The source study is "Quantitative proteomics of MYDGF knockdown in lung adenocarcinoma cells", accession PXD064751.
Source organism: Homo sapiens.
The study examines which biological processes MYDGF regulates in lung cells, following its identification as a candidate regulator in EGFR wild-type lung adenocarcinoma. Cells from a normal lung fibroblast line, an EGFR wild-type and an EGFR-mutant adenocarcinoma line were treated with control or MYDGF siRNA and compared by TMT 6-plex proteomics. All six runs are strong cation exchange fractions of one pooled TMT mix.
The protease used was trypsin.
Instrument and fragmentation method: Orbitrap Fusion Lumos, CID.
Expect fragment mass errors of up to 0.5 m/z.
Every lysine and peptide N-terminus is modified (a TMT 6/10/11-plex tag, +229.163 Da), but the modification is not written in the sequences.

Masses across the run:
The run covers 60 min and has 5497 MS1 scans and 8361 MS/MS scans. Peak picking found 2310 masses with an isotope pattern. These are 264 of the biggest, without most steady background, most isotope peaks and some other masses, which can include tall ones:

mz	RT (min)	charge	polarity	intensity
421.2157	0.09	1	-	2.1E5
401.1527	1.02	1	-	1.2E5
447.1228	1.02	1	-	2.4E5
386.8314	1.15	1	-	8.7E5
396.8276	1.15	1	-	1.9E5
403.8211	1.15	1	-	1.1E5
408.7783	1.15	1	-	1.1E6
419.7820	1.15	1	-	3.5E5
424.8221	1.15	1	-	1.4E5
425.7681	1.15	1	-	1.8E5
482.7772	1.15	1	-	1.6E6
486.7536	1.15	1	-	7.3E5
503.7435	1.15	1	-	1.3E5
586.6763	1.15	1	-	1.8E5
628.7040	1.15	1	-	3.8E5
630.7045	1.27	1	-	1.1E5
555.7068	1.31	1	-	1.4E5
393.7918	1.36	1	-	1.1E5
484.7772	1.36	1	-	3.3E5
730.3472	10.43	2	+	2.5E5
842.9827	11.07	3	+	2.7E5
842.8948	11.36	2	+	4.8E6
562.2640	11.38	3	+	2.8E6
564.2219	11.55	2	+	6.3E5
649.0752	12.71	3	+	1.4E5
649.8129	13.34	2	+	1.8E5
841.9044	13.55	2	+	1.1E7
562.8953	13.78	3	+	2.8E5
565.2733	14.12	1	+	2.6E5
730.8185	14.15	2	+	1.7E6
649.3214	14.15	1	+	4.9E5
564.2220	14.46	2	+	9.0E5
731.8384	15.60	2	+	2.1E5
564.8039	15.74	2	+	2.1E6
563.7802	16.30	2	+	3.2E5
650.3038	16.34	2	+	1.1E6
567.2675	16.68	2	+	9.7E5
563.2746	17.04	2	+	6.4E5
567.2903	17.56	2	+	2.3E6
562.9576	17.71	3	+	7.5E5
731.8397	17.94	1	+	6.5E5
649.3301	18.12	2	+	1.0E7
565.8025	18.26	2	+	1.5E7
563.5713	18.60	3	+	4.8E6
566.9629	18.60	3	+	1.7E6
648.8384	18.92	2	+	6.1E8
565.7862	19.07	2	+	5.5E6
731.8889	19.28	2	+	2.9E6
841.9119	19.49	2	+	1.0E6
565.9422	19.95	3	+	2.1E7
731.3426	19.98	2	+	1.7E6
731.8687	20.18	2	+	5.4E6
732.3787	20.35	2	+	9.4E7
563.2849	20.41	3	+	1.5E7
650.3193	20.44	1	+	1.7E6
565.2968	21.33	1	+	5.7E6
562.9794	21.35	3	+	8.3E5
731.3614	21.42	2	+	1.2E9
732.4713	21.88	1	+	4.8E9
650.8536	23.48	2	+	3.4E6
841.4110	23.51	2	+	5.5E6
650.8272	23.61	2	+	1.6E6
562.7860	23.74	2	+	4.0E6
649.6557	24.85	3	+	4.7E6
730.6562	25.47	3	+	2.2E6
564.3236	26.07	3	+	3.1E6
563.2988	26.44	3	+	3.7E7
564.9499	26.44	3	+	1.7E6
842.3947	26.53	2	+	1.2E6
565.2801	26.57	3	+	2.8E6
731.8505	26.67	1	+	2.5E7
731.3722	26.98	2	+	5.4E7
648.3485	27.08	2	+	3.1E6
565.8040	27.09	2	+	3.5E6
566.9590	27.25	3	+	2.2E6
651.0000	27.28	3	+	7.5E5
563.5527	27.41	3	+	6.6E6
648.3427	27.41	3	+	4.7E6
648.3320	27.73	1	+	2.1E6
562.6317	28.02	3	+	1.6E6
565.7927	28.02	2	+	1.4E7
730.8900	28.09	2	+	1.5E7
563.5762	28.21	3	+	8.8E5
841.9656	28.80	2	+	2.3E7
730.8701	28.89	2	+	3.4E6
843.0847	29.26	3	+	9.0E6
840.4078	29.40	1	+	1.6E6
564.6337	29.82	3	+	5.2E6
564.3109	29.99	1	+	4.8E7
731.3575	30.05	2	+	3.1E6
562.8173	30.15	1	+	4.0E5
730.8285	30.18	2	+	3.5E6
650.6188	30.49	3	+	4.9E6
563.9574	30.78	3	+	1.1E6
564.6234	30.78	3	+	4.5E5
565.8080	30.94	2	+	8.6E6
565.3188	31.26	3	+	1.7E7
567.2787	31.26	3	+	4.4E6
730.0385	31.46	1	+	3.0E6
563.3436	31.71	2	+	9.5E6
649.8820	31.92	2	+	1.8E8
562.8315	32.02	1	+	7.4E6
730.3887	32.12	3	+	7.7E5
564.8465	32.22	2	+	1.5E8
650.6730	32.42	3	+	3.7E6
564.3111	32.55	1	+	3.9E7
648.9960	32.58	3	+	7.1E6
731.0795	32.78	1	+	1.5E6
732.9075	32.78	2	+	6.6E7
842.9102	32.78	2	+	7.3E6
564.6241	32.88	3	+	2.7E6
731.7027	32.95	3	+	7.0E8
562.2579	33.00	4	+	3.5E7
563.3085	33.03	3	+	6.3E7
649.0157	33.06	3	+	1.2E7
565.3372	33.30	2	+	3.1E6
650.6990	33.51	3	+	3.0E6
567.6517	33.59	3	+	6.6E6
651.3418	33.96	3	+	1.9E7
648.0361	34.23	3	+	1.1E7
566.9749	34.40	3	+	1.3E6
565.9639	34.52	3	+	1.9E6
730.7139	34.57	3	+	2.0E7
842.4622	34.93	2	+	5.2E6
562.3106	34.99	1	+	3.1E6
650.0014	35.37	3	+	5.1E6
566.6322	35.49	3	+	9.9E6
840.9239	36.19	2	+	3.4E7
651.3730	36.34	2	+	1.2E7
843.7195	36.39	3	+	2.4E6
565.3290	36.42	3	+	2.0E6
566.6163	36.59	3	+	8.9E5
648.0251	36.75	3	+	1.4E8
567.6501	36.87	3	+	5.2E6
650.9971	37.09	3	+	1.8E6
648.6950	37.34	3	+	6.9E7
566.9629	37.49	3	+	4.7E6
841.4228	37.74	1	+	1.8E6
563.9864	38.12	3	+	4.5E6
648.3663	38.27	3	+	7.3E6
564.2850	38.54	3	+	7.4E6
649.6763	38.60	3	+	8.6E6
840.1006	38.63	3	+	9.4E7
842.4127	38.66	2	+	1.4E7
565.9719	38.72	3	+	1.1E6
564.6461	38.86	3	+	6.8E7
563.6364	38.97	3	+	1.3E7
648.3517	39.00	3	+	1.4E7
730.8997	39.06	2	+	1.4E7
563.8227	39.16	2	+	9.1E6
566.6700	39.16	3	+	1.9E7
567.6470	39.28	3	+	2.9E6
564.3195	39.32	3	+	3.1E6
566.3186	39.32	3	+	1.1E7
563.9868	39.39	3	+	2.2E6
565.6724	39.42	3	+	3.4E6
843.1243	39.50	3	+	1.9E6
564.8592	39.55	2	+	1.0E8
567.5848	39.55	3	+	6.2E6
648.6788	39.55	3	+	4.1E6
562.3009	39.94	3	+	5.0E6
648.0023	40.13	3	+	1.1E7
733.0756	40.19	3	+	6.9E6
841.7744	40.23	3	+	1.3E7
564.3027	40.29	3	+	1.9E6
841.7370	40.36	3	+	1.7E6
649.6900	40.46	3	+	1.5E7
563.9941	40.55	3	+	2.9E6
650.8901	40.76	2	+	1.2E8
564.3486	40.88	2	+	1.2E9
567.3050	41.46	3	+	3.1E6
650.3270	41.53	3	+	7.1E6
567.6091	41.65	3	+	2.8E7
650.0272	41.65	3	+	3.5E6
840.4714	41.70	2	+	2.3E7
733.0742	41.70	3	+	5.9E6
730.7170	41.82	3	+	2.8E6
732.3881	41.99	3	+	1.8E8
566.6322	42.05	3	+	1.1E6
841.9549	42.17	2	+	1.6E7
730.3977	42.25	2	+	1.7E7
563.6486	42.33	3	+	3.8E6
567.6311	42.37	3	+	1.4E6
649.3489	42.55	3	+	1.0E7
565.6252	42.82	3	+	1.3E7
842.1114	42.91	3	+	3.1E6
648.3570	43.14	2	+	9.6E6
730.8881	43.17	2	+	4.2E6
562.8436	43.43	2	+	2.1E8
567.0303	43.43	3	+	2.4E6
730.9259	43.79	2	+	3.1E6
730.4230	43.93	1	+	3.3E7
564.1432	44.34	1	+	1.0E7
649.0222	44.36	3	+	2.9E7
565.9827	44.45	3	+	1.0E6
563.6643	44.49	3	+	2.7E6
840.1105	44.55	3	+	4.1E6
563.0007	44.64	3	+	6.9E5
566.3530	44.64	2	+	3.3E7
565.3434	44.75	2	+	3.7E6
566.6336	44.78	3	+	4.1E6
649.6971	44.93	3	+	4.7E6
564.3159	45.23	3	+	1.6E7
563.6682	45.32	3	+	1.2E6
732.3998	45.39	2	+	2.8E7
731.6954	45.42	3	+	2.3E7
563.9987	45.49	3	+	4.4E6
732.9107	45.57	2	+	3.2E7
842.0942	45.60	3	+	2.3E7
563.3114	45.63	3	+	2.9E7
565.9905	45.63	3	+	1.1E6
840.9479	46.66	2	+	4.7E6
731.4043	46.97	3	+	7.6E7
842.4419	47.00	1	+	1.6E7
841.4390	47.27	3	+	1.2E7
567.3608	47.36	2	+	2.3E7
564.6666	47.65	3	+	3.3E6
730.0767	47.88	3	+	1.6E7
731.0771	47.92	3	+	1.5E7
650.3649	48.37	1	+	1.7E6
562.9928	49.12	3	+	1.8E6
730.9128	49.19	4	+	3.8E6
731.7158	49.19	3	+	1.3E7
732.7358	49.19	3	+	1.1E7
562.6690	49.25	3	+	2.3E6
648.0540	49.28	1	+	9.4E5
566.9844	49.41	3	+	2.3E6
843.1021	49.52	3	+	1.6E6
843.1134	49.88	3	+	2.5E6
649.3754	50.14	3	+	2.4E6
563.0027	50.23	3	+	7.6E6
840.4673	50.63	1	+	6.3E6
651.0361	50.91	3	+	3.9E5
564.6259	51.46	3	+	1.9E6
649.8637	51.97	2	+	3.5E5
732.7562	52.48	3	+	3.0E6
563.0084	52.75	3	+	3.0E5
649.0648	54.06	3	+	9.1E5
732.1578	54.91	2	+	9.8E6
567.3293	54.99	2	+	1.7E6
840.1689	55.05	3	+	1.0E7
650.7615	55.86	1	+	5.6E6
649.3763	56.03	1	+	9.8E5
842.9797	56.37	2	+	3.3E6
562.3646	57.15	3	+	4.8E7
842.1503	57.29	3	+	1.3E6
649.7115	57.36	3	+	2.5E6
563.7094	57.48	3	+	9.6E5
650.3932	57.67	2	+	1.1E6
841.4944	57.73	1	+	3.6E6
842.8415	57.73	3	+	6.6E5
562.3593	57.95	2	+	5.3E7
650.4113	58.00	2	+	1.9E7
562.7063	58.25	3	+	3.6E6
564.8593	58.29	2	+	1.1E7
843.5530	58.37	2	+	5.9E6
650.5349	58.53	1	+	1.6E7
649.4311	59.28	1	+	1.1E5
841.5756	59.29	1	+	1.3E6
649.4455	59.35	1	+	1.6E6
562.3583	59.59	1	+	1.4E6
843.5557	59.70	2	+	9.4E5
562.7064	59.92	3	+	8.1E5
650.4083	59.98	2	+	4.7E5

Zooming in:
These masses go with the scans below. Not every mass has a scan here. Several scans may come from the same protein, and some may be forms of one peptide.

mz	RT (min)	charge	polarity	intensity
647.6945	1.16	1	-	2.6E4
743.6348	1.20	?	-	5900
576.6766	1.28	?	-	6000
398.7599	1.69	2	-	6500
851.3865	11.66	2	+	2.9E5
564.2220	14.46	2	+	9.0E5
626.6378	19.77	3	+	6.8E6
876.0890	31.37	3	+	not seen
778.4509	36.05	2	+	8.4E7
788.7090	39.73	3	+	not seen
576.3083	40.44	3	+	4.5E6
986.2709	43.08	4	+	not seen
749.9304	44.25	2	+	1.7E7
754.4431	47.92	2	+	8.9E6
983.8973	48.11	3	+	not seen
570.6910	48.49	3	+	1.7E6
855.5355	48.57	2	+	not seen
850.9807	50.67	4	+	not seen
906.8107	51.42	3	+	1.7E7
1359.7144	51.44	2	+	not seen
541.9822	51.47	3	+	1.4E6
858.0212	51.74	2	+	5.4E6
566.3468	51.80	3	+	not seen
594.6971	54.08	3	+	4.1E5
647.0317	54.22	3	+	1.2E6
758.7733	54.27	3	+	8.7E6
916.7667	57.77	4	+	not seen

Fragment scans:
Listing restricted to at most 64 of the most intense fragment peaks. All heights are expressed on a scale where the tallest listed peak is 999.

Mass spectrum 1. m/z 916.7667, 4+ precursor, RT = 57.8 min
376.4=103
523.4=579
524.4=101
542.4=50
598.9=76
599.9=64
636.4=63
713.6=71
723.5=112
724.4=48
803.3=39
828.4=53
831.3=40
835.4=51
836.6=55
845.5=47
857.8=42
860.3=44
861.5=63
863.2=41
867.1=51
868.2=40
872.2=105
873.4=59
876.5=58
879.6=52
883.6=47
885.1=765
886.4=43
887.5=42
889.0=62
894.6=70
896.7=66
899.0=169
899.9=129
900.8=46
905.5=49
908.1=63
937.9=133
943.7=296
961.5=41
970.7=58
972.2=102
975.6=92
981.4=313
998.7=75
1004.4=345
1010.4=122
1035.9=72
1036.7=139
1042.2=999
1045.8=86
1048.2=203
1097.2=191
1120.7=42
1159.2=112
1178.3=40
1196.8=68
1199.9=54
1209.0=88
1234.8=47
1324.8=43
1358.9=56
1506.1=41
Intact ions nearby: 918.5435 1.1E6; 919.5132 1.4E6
Proposed peptide: VADILTQLLQTDDSAEFNLVNNALLSIFK - very likely, 90%
From: Apoptosis inhibitor 5 (API5, Q9BZZ5)
Labelled peaks: 376.4 y1, 523.4 y2, 636.4 y3, 723.5 y4, 836.6 y5, 1234.8 y20++, 970.7 b7, 1196.8 b9, 1324.8 b10, 872.2 b14++, 972.2 b16++, 1045.8 b17++, 1159.2 b19++, 1209.0 b20++, 1036.7 b17-H2O++, 524.4 y2 M+1, 724.4 y4 M+1

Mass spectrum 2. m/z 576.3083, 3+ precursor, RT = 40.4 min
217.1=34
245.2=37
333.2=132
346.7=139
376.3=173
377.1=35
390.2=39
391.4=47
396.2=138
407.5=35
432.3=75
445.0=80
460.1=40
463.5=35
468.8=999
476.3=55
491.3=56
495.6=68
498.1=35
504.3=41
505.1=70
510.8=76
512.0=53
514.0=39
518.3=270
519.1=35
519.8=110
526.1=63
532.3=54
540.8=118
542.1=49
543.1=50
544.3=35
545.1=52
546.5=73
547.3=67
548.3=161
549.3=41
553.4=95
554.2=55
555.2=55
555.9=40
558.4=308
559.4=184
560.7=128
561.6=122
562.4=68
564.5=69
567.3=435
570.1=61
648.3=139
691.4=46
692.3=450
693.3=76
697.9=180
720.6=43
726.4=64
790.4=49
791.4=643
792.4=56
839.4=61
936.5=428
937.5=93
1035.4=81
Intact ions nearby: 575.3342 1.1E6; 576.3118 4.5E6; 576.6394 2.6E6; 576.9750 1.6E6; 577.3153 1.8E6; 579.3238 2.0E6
Proposed peptide: EEGM[Oxidation]VPFIFVGTR - near certain, 99%
From: RNA-binding protein FXR2 (FXR2, P51116)
Labelled peaks: 333.2 y3, 432.3 y4, 346.7 y6++, 839.4 y7, 936.5 y8, 468.8 y8++, 791.4 b5, 396.2 b5++, 445.0 b6++, 1035.4 b7, 648.3 b9++, 697.9 b10++, 726.4 b11++, 518.3 y9++ or b7++, 692.3 b4 or y6, 792.4 b5 M+1, 937.5 y8 M+1

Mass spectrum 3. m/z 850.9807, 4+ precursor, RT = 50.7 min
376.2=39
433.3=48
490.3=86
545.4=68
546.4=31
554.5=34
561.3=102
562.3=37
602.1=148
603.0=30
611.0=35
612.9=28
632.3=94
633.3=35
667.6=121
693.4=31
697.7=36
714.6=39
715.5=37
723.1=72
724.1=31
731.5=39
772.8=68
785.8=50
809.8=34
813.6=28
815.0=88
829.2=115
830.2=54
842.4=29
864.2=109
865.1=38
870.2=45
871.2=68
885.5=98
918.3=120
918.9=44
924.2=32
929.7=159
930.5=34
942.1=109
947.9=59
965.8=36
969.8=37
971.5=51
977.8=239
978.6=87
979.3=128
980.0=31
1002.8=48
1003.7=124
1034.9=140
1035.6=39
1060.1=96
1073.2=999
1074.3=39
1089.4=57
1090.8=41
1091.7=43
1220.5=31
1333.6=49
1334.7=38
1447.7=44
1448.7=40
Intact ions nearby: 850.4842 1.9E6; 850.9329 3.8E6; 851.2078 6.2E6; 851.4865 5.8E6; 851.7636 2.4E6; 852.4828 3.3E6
Proposed peptide: AM[Oxidation]EGTIDGSLINPTVIVDPFQILVAANK - very likely, 90%
From: EKC/KEOPS complex subunit TPRKB (TPRKB, Q9Y3C4)
Labelled peaks: 376.2 y1, 490.3 y2, 561.3 y3, 632.3 y4, 731.5 y5, 723.1 y11++, 829.2 y13++, 977.8 y16++, 1034.9 y17++, 1220.5 b10, 1333.6 b11, 667.6 b11++, 1447.7 b12, 929.7 b16++, 979.3 b17++, 864.2 b15-H2O++, 562.3 y3 M+1, 633.3 y4 M+1, 1334.7 b11 M+1, 1448.7 b12 M+1

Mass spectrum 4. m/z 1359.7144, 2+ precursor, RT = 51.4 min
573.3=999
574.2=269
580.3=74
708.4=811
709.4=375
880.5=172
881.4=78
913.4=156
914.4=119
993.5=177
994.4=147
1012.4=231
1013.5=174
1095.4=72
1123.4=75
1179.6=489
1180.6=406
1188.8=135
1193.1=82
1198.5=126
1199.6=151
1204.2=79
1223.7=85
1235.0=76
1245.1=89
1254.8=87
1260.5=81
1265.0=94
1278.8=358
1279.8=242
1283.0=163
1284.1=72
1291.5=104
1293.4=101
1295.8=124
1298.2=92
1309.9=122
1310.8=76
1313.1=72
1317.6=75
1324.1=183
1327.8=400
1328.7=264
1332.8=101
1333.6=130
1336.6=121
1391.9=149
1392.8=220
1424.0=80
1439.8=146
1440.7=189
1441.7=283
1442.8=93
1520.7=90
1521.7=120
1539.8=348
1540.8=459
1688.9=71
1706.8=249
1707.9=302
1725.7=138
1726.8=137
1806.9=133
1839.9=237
Proposed peptide: DLDPNEVWEIVGELGDGAFGK - near certain, 99%
From: Serine/threonine-protein kinase 10 (STK10, O94804)
Labelled peaks: 580.3 y3, 708.4 y5, 880.5 y7, 993.5 y8, 1179.6 y10, 1278.8 y11, 1391.9 y12, 1520.7 y13, 1706.8 y14, 573.3 b3, 913.4 b6, 1012.4 b7, 1198.5 b8, 1327.8 b9, 1440.7 b10, 1539.8 b11, 1688.9 y14-H2O, 1521.7 b11-H2O, 1707.9 b13-H2O, 574.2 b3 M+1, 709.4 y5 M+1, 881.4 y7 M+1, 1013.5 b7 M+1, 1180.6 y10 M+1, 1279.8 y11 M+1, 1328.7 b9 M+1

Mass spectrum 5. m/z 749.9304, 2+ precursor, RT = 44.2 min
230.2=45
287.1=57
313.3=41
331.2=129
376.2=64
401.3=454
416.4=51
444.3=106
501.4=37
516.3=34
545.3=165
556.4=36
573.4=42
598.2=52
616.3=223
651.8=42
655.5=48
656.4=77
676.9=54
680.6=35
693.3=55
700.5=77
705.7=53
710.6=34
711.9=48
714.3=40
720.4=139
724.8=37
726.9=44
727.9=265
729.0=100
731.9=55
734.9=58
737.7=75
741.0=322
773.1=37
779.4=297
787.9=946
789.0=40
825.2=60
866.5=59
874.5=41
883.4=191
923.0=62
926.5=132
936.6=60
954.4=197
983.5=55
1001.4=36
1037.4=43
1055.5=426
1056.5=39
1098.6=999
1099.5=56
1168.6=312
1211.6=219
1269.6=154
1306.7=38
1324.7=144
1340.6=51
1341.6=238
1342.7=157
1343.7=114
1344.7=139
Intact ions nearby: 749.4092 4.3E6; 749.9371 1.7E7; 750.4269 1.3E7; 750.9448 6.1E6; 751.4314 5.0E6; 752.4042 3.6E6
Proposed peptide: TITAYFGDLIR - near certain, 99%
From: Trimethylguanosine synthase (TGS1, Q96RS0)
Labelled peaks: 401.3 y3, 516.3 y4, 573.4 y5, 720.4 y6, 883.4 y7, 954.4 y8, 1055.5 y9, 1168.6 y10, 331.2 b1, 444.3 b2, 545.3 b3, 616.3 b4, 779.4 b5, 926.5 b6, 983.5 b7, 1098.6 b8, 1211.6 b9, 1324.7 b10, 936.6 y8-H2O, 1306.7 b10-H2O, 416.4 a2, 741.0 precursor-H2O++, 1056.5 y9 M+1, 1099.5 b8 M+1

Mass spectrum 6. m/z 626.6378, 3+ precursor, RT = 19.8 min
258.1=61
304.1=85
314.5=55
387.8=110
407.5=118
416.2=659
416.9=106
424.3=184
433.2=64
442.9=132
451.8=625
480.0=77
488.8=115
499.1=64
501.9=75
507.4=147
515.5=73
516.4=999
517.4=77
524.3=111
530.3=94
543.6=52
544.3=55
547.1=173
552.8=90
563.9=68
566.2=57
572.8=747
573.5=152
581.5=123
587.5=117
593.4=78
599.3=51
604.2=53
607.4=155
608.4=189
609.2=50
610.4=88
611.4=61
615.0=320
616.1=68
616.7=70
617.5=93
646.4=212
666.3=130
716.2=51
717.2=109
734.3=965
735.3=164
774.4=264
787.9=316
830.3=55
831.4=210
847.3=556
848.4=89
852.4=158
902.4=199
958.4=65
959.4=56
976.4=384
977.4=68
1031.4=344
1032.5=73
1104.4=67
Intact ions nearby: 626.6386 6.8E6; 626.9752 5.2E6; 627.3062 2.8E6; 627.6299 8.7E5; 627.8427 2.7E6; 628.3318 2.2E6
Proposed peptide: GGEM[Oxidation]QVEAGGTSPAGER - near certain, 99%
From: VPS10 domain-containing receptor SorCS3 (SORCS3, Q9UPU3)
Labelled peaks: 304.1 y2, 717.2 y7, 774.4 y8, 387.8 y8++, 831.4 y9, 416.2 y9++, 902.4 y10, 451.8 y10++, 1031.4 y11, 516.4 y11++, 566.2 y12++, 847.3 b6, 424.3 b6++, 976.4 b7, 488.8 b7++, 524.3 b8++, 1104.4 b9, 552.8 b9++, 581.5 b10++, 787.9 b15++, 852.4 b16++, 599.3 y6-NH3, 442.9 y10-H2O++, 507.4 y11-H2O++, 830.3 b6-NH3, 958.4 b7-H2O, 666.3 b12-H2O++, 848.4 b6 M+1, 977.4 b7 M+1, 1032.5 y11 M+1

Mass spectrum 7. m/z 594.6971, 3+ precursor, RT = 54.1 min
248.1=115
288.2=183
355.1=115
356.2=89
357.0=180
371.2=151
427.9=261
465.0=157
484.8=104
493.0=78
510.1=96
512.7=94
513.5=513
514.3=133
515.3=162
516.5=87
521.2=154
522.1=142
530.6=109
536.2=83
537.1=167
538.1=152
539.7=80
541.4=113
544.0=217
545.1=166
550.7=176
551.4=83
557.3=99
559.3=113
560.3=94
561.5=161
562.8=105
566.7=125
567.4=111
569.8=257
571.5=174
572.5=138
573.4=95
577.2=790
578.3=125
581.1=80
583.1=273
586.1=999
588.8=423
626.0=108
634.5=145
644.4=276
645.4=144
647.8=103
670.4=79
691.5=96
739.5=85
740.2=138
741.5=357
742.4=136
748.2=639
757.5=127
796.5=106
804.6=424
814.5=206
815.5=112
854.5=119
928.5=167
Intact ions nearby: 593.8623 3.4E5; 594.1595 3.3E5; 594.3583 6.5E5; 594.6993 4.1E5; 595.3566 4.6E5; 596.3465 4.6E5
Proposed peptide: IVQ[Deamidated]VALNGLENILR - very likely, 95%
From: Importin subunit alpha-7 (KPNA6, O60684) (or a close relative)
Labelled peaks: 288.2 y2, 515.3 y4, 644.4 y5, 757.5 y6, 814.5 y7, 928.5 y8, 465.0 y8++, 521.2 y9++, 571.5 b3, 670.4 b4, 741.5 b5, 854.5 b6, 484.8 b7++, 513.5 b8++, 634.5 b10++, 691.5 b11++, 748.2 b12++, 804.6 b13++, 588.8 precursor-H2O+++, 645.4 y5 M+1, 742.4 b5 M+1, 815.5 y7 M+1

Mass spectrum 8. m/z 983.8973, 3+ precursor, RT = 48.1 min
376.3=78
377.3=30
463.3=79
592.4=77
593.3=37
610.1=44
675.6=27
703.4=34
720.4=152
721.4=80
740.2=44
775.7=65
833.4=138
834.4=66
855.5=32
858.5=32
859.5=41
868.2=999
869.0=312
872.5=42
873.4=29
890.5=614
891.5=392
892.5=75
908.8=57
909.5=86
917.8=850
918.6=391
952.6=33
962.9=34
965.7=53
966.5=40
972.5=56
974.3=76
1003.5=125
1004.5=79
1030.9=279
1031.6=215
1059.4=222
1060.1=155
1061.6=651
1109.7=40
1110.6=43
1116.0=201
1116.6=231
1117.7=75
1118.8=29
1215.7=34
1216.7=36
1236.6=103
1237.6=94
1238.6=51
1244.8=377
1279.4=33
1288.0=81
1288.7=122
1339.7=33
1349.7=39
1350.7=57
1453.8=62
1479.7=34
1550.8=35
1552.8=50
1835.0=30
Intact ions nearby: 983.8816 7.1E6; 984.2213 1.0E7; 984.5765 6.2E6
Proposed peptide: FLGATTDTTVLEANAVLLGIQESK - near certain, 99%
From: Small ribosomal subunit protein bS1m (MRPS28, Q9Y2Q9)
Labelled peaks: 376.3 y1, 463.3 y2, 592.4 y3, 720.4 y4, 833.4 y5, 890.5 y6, 1003.5 y7, 1116.6 y8, 1215.7 y9, 1236.6 b10, 1349.7 b11, 868.2 b15++, 917.8 b16++, 1030.9 b18++, 1059.4 b19++, 1288.0 b23++, 703.4 y4-NH3, 872.5 y6-H2O, 1116.0 y19++ or b20++, 593.3 y3 M+1, 721.4 y4 M+1, 834.4 y5 M+1, 891.5 y6 M+1, 1004.5 y7 M+1, 1117.7 y8 M+1, 1237.6 b10 M+1

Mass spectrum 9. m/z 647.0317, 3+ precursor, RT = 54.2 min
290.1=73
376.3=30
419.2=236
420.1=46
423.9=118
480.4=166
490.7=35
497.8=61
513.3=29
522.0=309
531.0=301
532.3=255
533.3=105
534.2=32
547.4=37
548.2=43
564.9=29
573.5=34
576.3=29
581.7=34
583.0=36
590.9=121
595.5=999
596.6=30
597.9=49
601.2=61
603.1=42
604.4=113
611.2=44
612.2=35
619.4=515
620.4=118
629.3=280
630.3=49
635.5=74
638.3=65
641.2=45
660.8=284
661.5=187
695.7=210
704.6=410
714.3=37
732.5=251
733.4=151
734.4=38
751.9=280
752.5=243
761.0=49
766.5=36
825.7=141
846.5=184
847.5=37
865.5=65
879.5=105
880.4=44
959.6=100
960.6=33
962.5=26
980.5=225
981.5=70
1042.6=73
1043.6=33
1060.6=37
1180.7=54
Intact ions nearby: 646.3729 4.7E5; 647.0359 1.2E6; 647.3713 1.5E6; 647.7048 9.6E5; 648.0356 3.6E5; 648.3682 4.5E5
Proposed peptide: FVEQLITFLSLEDR - near certain, 99%
From: Proteasome activator complex subunit 4 (PSME4, Q14997)
Labelled peaks: 290.1 y2, 419.2 y3, 532.3 y4, 619.4 y5, 732.5 y6, 879.5 y7, 980.5 y8, 547.4 y9++, 846.5 b5, 423.9 b5++, 959.6 b6, 480.4 b6++, 1060.6 b7, 531.0 b7++, 660.8 b9++, 704.6 b10++, 761.0 b11++, 825.7 b12++, 601.2 y5-H2O, 962.5 y8-H2O, 1042.6 b7-H2O, 522.0 b7-H2O++, 595.5 b8-H2O++, 695.7 b10-H2O++, 420.1 y3 M+1, 533.3 y4 M+1, 620.4 y5 M+1, 847.5 b5 M+1, 880.4 y7 M+1, 960.6 b6 M+1, 981.5 y8 M+1

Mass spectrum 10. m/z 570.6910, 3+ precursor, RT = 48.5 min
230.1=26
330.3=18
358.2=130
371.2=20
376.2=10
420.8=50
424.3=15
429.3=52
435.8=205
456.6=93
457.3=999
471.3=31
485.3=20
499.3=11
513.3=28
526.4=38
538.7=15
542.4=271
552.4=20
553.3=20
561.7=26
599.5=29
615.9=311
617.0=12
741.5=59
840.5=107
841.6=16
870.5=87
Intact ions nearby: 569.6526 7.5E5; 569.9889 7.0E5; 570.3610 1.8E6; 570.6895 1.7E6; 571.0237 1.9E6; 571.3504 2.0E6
Proposed peptide: LLDAVVPFLPLQR - very likely, 90%
From: Torsin-2A (TOR2A, Q5JU69)
Labelled peaks: 513.3 y4, 870.5 y7, 435.8 y7++, 485.3 y8++, 741.5 b5, 840.5 b6, 420.8 b6++, 599.5 b9++, 841.6 b6 M+1

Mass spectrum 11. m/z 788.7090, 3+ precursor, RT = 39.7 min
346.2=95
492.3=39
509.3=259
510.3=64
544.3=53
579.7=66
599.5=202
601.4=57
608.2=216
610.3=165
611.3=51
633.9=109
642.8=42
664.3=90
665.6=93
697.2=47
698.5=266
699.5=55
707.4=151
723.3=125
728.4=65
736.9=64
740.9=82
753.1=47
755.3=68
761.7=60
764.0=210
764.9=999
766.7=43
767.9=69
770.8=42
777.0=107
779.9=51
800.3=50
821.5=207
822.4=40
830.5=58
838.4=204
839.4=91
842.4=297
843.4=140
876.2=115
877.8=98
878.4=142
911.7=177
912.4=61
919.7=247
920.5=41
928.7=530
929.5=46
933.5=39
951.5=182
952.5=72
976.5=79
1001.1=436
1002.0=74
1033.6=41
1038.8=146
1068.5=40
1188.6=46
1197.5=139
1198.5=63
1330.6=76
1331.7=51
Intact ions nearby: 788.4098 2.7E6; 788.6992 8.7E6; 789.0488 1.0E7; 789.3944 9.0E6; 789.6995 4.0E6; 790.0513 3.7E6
Proposed peptide: GM[Oxidation]FFNPEESELDLTYGNR - near certain, 99%
From: Glucose-6-phosphate 1-dehydrogenase (G6PD, P11413)
Labelled peaks: 346.2 y3, 509.3 y4, 610.3 y5, 723.3 y6, 838.4 y7, 951.5 y8, 728.4 b4, 842.4 b5, 1068.5 b7, 1197.5 b8, 599.5 b8++, 642.8 b9++, 707.4 b10++, 764.0 b11++, 821.5 b12++, 877.8 b13++, 928.7 b14++, 1038.8 b16++, 933.5 y8-H2O, 633.9 b9-H2O++, 698.5 b10-H2O++, 919.7 b14-H2O++, 1001.1 b15-H2O++, 510.3 y4 M+1, 611.3 y5 M+1, 839.4 y7 M+1, 843.4 b5 M+1, 952.5 y8 M+1, 1198.5 b8 M+1

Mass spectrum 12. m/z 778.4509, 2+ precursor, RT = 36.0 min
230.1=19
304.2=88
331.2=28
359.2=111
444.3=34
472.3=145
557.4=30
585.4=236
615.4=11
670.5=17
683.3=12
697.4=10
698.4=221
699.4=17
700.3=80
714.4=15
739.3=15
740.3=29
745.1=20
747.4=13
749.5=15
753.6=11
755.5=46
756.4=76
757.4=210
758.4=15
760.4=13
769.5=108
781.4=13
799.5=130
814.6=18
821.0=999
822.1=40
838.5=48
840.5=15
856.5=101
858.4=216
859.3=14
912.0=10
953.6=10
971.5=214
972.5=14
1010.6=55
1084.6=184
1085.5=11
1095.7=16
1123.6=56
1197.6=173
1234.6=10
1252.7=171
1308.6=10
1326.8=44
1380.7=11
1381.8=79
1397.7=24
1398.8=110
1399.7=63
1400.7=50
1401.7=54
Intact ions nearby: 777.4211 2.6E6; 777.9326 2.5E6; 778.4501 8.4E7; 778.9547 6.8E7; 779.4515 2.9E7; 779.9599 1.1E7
Proposed peptide: ELLLTGPGLEER - near certain, 99%
From: Leucine-rich repeat-containing protein 47 (LRRC47, Q8N1G4)
Labelled peaks: 304.2 y2, 700.3 y6, 757.4 y7, 858.4 y8, 971.5 y9, 1084.6 y10, 1197.6 y11, 359.2 b1, 472.3 b2, 585.4 b3, 698.4 b4, 799.5 b5, 856.5 b6, 1010.6 b8, 1123.6 b9, 1252.7 b10, 1381.8 b11, 740.3 y7-NH3, 838.5 b6-H2O, 331.2 a1, 444.3 a2, 557.4 a3, 769.5 precursor-H2O++, 699.4 b4 M+1, 758.4 y7 M+1, 859.3 y8 M+1, 972.5 y9 M+1, 1085.5 y10 M+1

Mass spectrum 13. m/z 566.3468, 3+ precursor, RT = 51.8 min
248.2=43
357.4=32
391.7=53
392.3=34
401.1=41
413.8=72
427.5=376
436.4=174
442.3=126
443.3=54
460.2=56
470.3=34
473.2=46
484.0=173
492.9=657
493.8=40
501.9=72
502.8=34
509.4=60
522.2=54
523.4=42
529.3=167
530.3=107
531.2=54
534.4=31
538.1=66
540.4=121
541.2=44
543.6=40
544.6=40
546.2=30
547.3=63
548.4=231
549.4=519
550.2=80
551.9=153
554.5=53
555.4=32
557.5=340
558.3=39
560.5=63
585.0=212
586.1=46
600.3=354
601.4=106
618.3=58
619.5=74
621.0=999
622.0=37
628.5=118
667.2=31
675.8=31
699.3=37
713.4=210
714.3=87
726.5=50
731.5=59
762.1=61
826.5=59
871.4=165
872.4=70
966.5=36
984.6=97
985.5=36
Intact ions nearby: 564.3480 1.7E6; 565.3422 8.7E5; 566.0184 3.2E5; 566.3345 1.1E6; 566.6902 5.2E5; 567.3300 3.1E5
Proposed peptide: NEILTAILAS[Dehydrated]LTAR - likely, 80%; or NEILTAILASLT[Dehydrated]AR - long shot, 5%
From: Alpha-ketoglutarate-dependent dioxygenase FTO (FTO, Q9C0B1)
Labelled peaks under the best match: 460.2 y4, 529.3 y5, 600.3 y6, 713.4 y7, 826.5 y8, 413.8 y8++, 473.2 b2, 871.4 b6, 436.4 b6++, 984.6 b7, 492.9 b7++, 549.4 b8++, 585.0 b9++, 619.5 b10++, 442.3 y4-H2O, 966.5 b7-H2O, 484.0 b7-H2O++, 540.4 b8-H2O++, 601.4 y6 M+1, 714.3 y7 M+1, 872.4 b6 M+1, 985.5 b7 M+1

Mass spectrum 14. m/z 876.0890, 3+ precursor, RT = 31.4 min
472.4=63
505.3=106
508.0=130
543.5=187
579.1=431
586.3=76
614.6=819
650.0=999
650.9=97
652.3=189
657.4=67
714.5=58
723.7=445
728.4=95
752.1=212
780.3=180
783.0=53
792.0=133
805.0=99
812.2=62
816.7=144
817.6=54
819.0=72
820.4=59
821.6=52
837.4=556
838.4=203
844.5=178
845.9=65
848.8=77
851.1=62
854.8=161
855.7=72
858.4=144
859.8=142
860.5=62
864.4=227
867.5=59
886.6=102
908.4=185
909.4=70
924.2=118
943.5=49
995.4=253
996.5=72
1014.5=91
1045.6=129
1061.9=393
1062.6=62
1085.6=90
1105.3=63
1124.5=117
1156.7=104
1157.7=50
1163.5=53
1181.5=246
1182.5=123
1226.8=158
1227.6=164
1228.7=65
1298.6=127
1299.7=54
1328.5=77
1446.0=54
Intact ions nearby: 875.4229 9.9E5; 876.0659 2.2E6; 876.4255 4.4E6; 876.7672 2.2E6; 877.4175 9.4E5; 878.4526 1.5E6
Proposed peptide: GEAVAASGAAAAAAFGESAGQM[Oxidation]SNER - near certain, 99%
From: Protein FAM177A1 (FAM177A1, Q8N128)
Labelled peaks: 505.3 y4, 652.3 y5, 780.3 y6, 837.4 y7, 908.4 y8, 995.4 y9, 1124.5 y10, 1181.5 y11, 1328.5 y12, 586.3 b4, 657.4 b5, 728.4 b6, 943.5 b9, 1014.5 b10, 508.0 b10++, 1085.6 b11, 543.5 b11++, 1156.7 b12, 579.1 b12++, 1227.6 b13, 614.6 b13++, 1298.6 b14, 650.0 b14++, 723.7 b15++, 752.1 b16++, 816.7 b17++, 859.8 b18++, 924.2 b20++, 1061.9 b22++, 1226.8 b25++, 820.4 y7-NH3, 1163.5 y11-H2O, 714.5 b15-H2O++, 851.1 b18-H2O++, 886.6 b19-H2O++, 844.5 a8, 838.4 y7 M+1, 909.4 y8 M+1, 1157.7 b12 M+1, 1182.5 y11 M+1, 1228.7 b13 M+1, 1299.7 b14 M+1

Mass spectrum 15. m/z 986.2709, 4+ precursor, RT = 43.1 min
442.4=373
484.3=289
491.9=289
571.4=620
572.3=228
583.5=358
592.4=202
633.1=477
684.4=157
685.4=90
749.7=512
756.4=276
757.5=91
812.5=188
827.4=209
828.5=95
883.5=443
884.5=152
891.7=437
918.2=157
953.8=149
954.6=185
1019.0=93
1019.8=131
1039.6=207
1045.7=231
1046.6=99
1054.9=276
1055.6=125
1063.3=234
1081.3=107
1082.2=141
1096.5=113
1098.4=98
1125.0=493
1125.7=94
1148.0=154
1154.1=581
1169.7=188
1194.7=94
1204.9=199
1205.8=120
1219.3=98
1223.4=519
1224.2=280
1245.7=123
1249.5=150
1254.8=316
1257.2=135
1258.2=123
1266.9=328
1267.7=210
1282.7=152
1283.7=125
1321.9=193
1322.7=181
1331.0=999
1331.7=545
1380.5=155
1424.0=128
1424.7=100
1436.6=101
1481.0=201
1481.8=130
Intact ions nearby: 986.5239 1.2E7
Proposed peptide: AQAALQAVNSVQSGNLALAASAAAVDAGM[Oxidation]AM[Oxidation]AGQSPVLR - near certain, 99%
From: Polypyrimidine tract-binding protein 1 (PTBP1, P26599)
Labelled peaks: 484.3 y4, 756.4 y7, 827.4 y8, 1249.5 y12, 918.2 y19++, 953.8 y20++, 1081.3 y23++, 1194.7 y25++, 1223.4 y26++, 1266.9 y27++, 1331.0 y28++, 1380.5 y29++, 1424.0 y30++, 1481.0 y31++, 684.4 b5, 812.5 b6, 883.5 b7, 442.4 b7++, 1096.5 b9, 1282.7 b11, 749.7 b13++, 891.7 b16++, 1054.9 b20++, 1098.4 b21++, 1204.9 b24++, 954.6 a8, 571.4 y5 or b4, 1045.7 y22++ or b20-H2O++, 685.4 b5 M+1, 757.5 y7 M+1, 828.5 y8 M+1, 884.5 b7 M+1, 1283.7 b11 M+1

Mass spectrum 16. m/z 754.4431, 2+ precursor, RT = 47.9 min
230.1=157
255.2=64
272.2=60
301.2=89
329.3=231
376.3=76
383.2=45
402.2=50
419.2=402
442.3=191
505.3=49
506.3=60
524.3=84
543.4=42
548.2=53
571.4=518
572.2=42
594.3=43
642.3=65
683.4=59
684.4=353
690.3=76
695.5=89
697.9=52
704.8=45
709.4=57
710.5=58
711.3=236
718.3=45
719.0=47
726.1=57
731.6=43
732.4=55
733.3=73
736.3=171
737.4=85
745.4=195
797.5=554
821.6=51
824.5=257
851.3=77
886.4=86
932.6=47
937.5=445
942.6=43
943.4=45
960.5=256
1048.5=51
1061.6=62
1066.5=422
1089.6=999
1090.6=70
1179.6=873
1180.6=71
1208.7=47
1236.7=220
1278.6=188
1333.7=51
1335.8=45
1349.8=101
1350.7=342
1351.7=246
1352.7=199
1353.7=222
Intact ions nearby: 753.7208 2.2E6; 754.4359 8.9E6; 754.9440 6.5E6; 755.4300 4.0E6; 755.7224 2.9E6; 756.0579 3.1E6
Proposed peptide: VLEILYEFPR - near certain, 99%
From: Coiled-coil domain-containing protein R3HCC1L (R3HCC1L, Q7Z5L2)
Labelled peaks: 272.2 y2, 419.2 y3, 548.2 y4, 711.3 y5, 824.5 y6, 937.5 y7, 1066.5 y8, 1179.6 y9, 329.3 b1, 442.3 b2, 571.4 b3, 684.4 b4, 797.5 b5, 960.5 b6, 1089.6 b7, 1236.7 b8, 1333.7 b9, 255.2 y2-NH3, 402.2 y3-NH3, 1048.5 y8-H2O, 942.6 b6-H2O, 301.2 a1, 543.4 a3, 932.6 a6, 1061.6 a7, 1208.7 a8, 745.4 precursor-H2O++, 572.2 b3 M+1, 1090.6 b7 M+1, 1180.6 y9 M+1

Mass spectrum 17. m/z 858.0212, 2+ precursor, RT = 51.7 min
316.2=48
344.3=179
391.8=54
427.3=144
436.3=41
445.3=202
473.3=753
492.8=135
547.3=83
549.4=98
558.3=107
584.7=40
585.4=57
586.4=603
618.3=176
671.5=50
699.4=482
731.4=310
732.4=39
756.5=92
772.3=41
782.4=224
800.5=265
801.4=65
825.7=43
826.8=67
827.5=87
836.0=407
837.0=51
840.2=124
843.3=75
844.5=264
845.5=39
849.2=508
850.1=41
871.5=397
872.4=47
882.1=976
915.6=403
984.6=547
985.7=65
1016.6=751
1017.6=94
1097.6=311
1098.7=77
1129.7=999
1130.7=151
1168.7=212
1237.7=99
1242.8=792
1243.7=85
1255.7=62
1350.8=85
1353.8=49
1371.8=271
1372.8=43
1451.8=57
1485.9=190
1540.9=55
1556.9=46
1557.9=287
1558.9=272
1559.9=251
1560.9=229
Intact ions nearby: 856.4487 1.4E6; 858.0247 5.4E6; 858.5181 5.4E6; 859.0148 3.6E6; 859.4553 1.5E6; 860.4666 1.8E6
Proposed peptide: NEILTAILASLTAR - near certain, 99%
From: Alpha-ketoglutarate-dependent dioxygenase FTO (FTO, Q9C0B1)
Labelled peaks: 547.3 y5, 618.3 y6, 731.4 y7, 844.5 y8, 915.6 y9, 1016.6 y10, 1129.7 y11, 1242.8 y12, 1371.8 y13, 344.3 b1, 473.3 b2, 586.4 b3, 699.4 b4, 800.5 b5, 871.5 b6, 984.6 b7, 1097.6 b8, 1168.7 b9, 1255.7 b10, 1540.9 b13, 827.5 y8-NH3, 1353.8 y13-H2O, 782.4 b5-H2O, 1237.7 b10-H2O, 1350.8 b11-H2O, 1451.8 b12-H2O, 316.2 a1, 445.3 a2, 558.3 a3, 671.5 a4, 772.3 a5, 849.2 precursor-H2O++, 732.4 y7 M+1, 801.4 b5 M+1, 845.5 y8 M+1, 872.4 b6 M+1, 985.7 b7 M+1, 1017.6 y10 M+1, 1098.7 b8 M+1, 1130.7 y11 M+1, 1243.7 y12 M+1, 1372.8 y13 M+1

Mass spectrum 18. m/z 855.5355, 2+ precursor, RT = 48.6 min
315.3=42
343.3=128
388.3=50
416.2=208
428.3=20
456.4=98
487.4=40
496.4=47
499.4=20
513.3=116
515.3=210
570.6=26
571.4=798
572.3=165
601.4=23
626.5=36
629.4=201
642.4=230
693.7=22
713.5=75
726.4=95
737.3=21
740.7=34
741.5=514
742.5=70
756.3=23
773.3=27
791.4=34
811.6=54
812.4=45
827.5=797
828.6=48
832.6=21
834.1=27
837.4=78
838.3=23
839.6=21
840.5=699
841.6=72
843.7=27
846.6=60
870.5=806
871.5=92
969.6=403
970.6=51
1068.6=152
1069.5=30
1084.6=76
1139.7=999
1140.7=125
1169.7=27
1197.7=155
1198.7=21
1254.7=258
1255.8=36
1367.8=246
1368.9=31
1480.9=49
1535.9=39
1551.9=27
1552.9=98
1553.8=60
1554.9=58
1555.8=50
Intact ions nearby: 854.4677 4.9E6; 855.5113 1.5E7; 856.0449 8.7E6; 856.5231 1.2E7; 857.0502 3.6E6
The same neutral mass as scan 10, in a different charge state and at about the same time. The peaks in common include that scan's b5, b6, y4 and y7.
Proposed peptide: LLDAVVPFLPLQR - near certain, 99%
From: Torsin-2A (TOR2A, Q5JU69)
Labelled peaks: 416.2 y3, 513.3 y4, 626.5 y5, 773.3 y6, 870.5 y7, 969.6 y8, 1068.6 y9, 1139.7 y10, 570.6 y10++, 1254.7 y11, 1367.8 y12, 343.3 b1, 456.4 b2, 571.4 b3, 642.4 b4, 741.5 b5, 840.5 b6, 1084.6 b8, 1197.7 b9, 1535.9 b12, 496.4 y4-NH3, 315.3 a1, 428.3 a2, 713.5 a5, 1169.7 a9, 846.6 precursor-H2O++, 572.3 b3 M+1, 742.5 b5 M+1, 841.6 b6 M+1, 871.5 y7 M+1, 970.6 y8 M+1, 1069.5 y9 M+1, 1140.7 y10 M+1, 1198.7 b9 M+1, 1255.8 y11 M+1, 1368.9 y12 M+1

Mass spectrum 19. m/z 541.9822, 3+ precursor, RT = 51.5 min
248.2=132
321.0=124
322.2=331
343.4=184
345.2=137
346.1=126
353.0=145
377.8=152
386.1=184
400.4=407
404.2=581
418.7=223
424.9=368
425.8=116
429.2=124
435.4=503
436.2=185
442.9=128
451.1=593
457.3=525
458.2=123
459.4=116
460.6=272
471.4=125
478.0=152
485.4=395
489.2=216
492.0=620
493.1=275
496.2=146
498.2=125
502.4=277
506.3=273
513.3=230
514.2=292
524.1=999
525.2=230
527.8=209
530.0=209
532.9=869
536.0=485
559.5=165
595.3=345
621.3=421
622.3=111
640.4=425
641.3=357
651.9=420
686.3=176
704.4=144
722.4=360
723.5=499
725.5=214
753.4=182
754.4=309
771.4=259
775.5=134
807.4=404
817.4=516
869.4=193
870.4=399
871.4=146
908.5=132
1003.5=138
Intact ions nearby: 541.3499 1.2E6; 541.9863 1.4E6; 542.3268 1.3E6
Proposed peptide: IYPTIWWLFR - near certain, 99%
From: Glucose-6-phosphate 1-dehydrogenase (G6PD, P11413)
Labelled peaks: 322.2 y2, 435.4 y3, 621.3 y4, 807.4 y5, 404.2 y5++, 343.4 b1, 506.3 b2, 704.4 b4, 817.4 b5, 1003.5 b6, 595.3 b7++, 651.9 b8++, 725.5 b9++, 400.4 b5-H2O++, 502.4 b6++ or y7-H2O++, 536.0 precursor-H2O+++, 436.2 y3 M+1, 622.3 y4 M+1

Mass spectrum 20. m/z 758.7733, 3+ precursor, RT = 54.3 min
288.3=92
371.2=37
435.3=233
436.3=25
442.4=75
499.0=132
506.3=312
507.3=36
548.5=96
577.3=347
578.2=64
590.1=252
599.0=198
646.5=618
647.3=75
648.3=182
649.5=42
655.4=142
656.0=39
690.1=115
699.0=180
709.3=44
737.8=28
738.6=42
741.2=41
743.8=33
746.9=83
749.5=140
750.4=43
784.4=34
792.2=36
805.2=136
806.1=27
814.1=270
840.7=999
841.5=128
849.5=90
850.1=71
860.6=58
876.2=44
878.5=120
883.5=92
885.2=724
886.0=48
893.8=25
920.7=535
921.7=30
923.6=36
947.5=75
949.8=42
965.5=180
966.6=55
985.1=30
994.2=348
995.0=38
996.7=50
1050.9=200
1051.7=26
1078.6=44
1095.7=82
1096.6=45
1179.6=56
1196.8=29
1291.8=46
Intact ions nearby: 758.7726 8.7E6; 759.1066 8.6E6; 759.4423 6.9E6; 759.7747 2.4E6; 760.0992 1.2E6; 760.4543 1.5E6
Proposed peptide: QLALEVIVTLSETAAAM[Oxidation]LR - near certain, 99%
From: Importin-5 (IPO5, O00410)
Labelled peaks: 288.3 y2, 435.3 y3, 506.3 y4, 577.3 y5, 648.3 y6, 749.5 y7, 878.5 y8, 965.5 y9, 1078.6 y10, 1179.6 y11, 784.4 b5, 883.5 b6, 996.7 b7, 499.0 b7++, 1095.7 b8, 548.5 b8++, 1196.8 b9, 599.0 b9++, 699.0 b11++, 814.1 b13++, 849.5 b14++, 885.2 b15++, 920.7 b16++, 994.2 b17++, 1050.9 b18++, 1291.8 b10-H2O, 646.5 b10-H2O++, 690.1 b11-H2O++, 805.2 b13-H2O++, 840.7 b14-H2O++, 876.2 b15-H2O++, 985.1 b17-H2O++, 590.1 b9-H2O++ or y11++, 655.4 b4 or b10++, 436.3 y3 M+1, 507.3 y4 M+1, 578.2 y5 M+1, 649.5 y6 M+1, 750.4 y7 M+1, 966.6 y9 M+1, 1096.6 b8 M+1

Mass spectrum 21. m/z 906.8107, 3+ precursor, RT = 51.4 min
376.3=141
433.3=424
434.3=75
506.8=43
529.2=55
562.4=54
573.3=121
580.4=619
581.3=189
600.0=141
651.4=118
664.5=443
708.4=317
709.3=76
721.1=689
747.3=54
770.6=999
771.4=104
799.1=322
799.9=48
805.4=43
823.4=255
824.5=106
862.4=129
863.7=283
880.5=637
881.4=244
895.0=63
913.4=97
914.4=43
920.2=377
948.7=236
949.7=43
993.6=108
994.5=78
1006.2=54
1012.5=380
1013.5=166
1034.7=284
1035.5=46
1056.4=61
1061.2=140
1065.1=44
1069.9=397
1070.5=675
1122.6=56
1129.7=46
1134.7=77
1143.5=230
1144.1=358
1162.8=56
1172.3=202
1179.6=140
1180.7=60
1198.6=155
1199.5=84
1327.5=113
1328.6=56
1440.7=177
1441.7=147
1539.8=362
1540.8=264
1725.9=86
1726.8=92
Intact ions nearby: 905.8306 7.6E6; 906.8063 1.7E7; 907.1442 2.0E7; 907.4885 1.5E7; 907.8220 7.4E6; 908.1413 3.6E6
The same neutral mass as scan 4, at another charge and at about the same time. Shared peaks include that scan's b9, b10, b11, y3, y5, y7, y8 and y10.
Proposed peptide: DLDPNEVWEIVGELGDGAFGK - near certain, 99%
From: Serine/threonine-protein kinase 10 (STK10, O94804)
Labelled peaks: 376.3 y1, 433.3 y2, 580.4 y3, 651.4 y4, 708.4 y5, 823.4 y6, 880.5 y7, 993.6 y8, 1122.6 y9, 1179.6 y10, 573.3 b3, 913.4 b6, 1012.5 b7, 506.8 b7++, 1198.6 b8, 600.0 b8++, 1327.5 b9, 664.5 b9++, 1440.7 b10, 721.1 b10++, 1539.8 b11, 770.6 b11++, 799.1 b12++, 1725.9 b13, 863.7 b13++, 920.2 b14++, 948.7 b15++, 1006.2 b16++, 1034.7 b17++, 1069.9 b18++, 1143.5 b19++, 1172.3 b20++, 562.4 y3-H2O, 805.4 y6-H2O, 862.4 y7-H2O, 1061.2 b18-H2O++, 1134.7 b19-H2O++, 434.3 y2 M+1, 581.3 y3 M+1, 709.3 y5 M+1, 824.5 y6 M+1, 881.4 y7 M+1, 914.4 b6 M+1, 1013.5 b7 M+1, 1199.5 b8 M+1, 1328.6 b9 M+1, 1441.7 b10 M+1, 1540.8 b11 M+1, 1726.8 b13 M+1

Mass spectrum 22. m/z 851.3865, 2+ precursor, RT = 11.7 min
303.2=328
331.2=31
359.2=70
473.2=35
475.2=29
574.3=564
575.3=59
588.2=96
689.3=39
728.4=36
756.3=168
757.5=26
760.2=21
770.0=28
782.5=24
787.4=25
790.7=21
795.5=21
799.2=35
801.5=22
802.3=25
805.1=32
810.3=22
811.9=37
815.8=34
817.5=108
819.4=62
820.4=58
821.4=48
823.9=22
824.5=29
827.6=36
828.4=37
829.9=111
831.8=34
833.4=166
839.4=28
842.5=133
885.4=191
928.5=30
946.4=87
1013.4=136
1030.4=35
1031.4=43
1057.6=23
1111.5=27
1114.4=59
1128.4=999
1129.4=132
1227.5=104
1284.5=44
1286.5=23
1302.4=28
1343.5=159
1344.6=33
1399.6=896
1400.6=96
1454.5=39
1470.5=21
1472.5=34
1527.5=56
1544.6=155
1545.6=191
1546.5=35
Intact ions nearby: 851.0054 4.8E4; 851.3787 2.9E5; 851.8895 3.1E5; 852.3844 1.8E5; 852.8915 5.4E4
Proposed peptide: EGGDGE[Dehydrated]EQDVGDAGR - very likely, 85%
From: Leucine-rich repeat-containing protein 47 (LRRC47, Q8N1G4)
Labelled peaks: 303.2 y3, 475.2 y5, 574.3 y6, 689.3 y7, 817.5 y8, 946.4 y9, 1114.4 y11, 1286.5 y13, 1343.5 y14, 359.2 b1, 473.2 b3, 588.2 b4, 756.3 b6, 885.4 b7, 1013.4 b8, 1128.4 b9, 1227.5 b10, 1284.5 b11, 1399.6 b12, 1470.5 b13, 1527.5 b14, 799.2 y8-H2O, 928.5 y9-H2O, 1111.5 b9-NH3, 331.2 a1, 728.4 a6, 842.5 precursor-H2O++, 575.3 y6 M+1, 757.5 b6 M+1, 1129.4 b9 M+1, 1344.6 y14 M+1, 1400.6 b12 M+1

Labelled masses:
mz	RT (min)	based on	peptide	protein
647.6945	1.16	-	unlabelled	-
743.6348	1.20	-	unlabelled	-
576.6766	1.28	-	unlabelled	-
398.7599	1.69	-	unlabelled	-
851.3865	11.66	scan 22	EGGDGE[Dehydrated]EQDVGDAGR	LRRC47
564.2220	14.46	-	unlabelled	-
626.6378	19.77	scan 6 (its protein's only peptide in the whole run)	GGEM[Oxidation]QVEAGGTSPAGER	SORCS3 (rests on one peptide)
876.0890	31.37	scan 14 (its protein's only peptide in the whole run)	GEAVAASGAAAAAAFGESAGQM[Oxidation]SNER	FAM177A1 (rests on one peptide)
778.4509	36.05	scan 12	ELLLTGPGLEER	LRRC47
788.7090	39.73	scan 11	GM[Oxidation]FFNPEESELDLTYGNR	G6PD
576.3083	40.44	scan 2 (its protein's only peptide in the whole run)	EEGM[Oxidation]VPFIFVGTR	FXR2 (rests on one peptide)
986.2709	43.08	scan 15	AQAALQAVNSVQSGNLALAASAAAVDAGM[Oxidation]AM[Oxidation]AGQSPVLR	PTBP1
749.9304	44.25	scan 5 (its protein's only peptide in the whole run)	TITAYFGDLIR	TGS1 (rests on one peptide)
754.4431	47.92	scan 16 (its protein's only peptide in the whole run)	VLEILYEFPR	R3HCC1L (rests on one peptide)
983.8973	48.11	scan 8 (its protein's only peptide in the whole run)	FLGATTDTTVLEANAVLLGIQESK	MRPS28 (rests on one peptide)
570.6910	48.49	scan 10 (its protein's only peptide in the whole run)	LLDAVVPFLPLQR	TOR2A (rests on one peptide)
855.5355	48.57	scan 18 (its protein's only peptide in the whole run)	LLDAVVPFLPLQR	TOR2A (rests on one peptide)
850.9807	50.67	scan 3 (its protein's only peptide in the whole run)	AM[Oxidation]EGTIDGSLINPTVIVDPFQILVAANK	TPRKB (rests on one peptide)
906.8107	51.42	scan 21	DLDPNEVWEIVGELGDGAFGK	STK10
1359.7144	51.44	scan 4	DLDPNEVWEIVGELGDGAFGK	STK10
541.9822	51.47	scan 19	IYPTIWWLFR	G6PD
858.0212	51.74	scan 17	NEILTAILASLTAR	FTO
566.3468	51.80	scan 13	NEILTAILAS[Dehydrated]LTAR (site uncertain)	FTO
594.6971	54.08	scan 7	IVQ[Deamidated]VALNGLENILR	KPNA6 (or a close relative)
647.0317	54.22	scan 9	FVEQLITFLSLEDR	PSME4
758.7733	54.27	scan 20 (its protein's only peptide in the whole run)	QLALEVIVTLSETAAAM[Oxidation]LR	IPO5 (rests on one peptide)
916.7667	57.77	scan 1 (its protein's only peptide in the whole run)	VADILTQLLQTDDSAEFNLVNNALLSIFK	API5 (rests on one peptide)

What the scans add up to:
- Scans 11 and 19: 2 peptides of Glucose-6-phosphate 1-dehydrogenase (G6PD, P11413). These scans cover residues 48-57 and 410-427 of its 515 residues.
- Scans 12 and 22: 2 peptides of Leucine-rich repeat-containing protein 47 (LRRC47, Q8N1G4). These scans cover residues 23-34 and 292-306 of its 583 residues.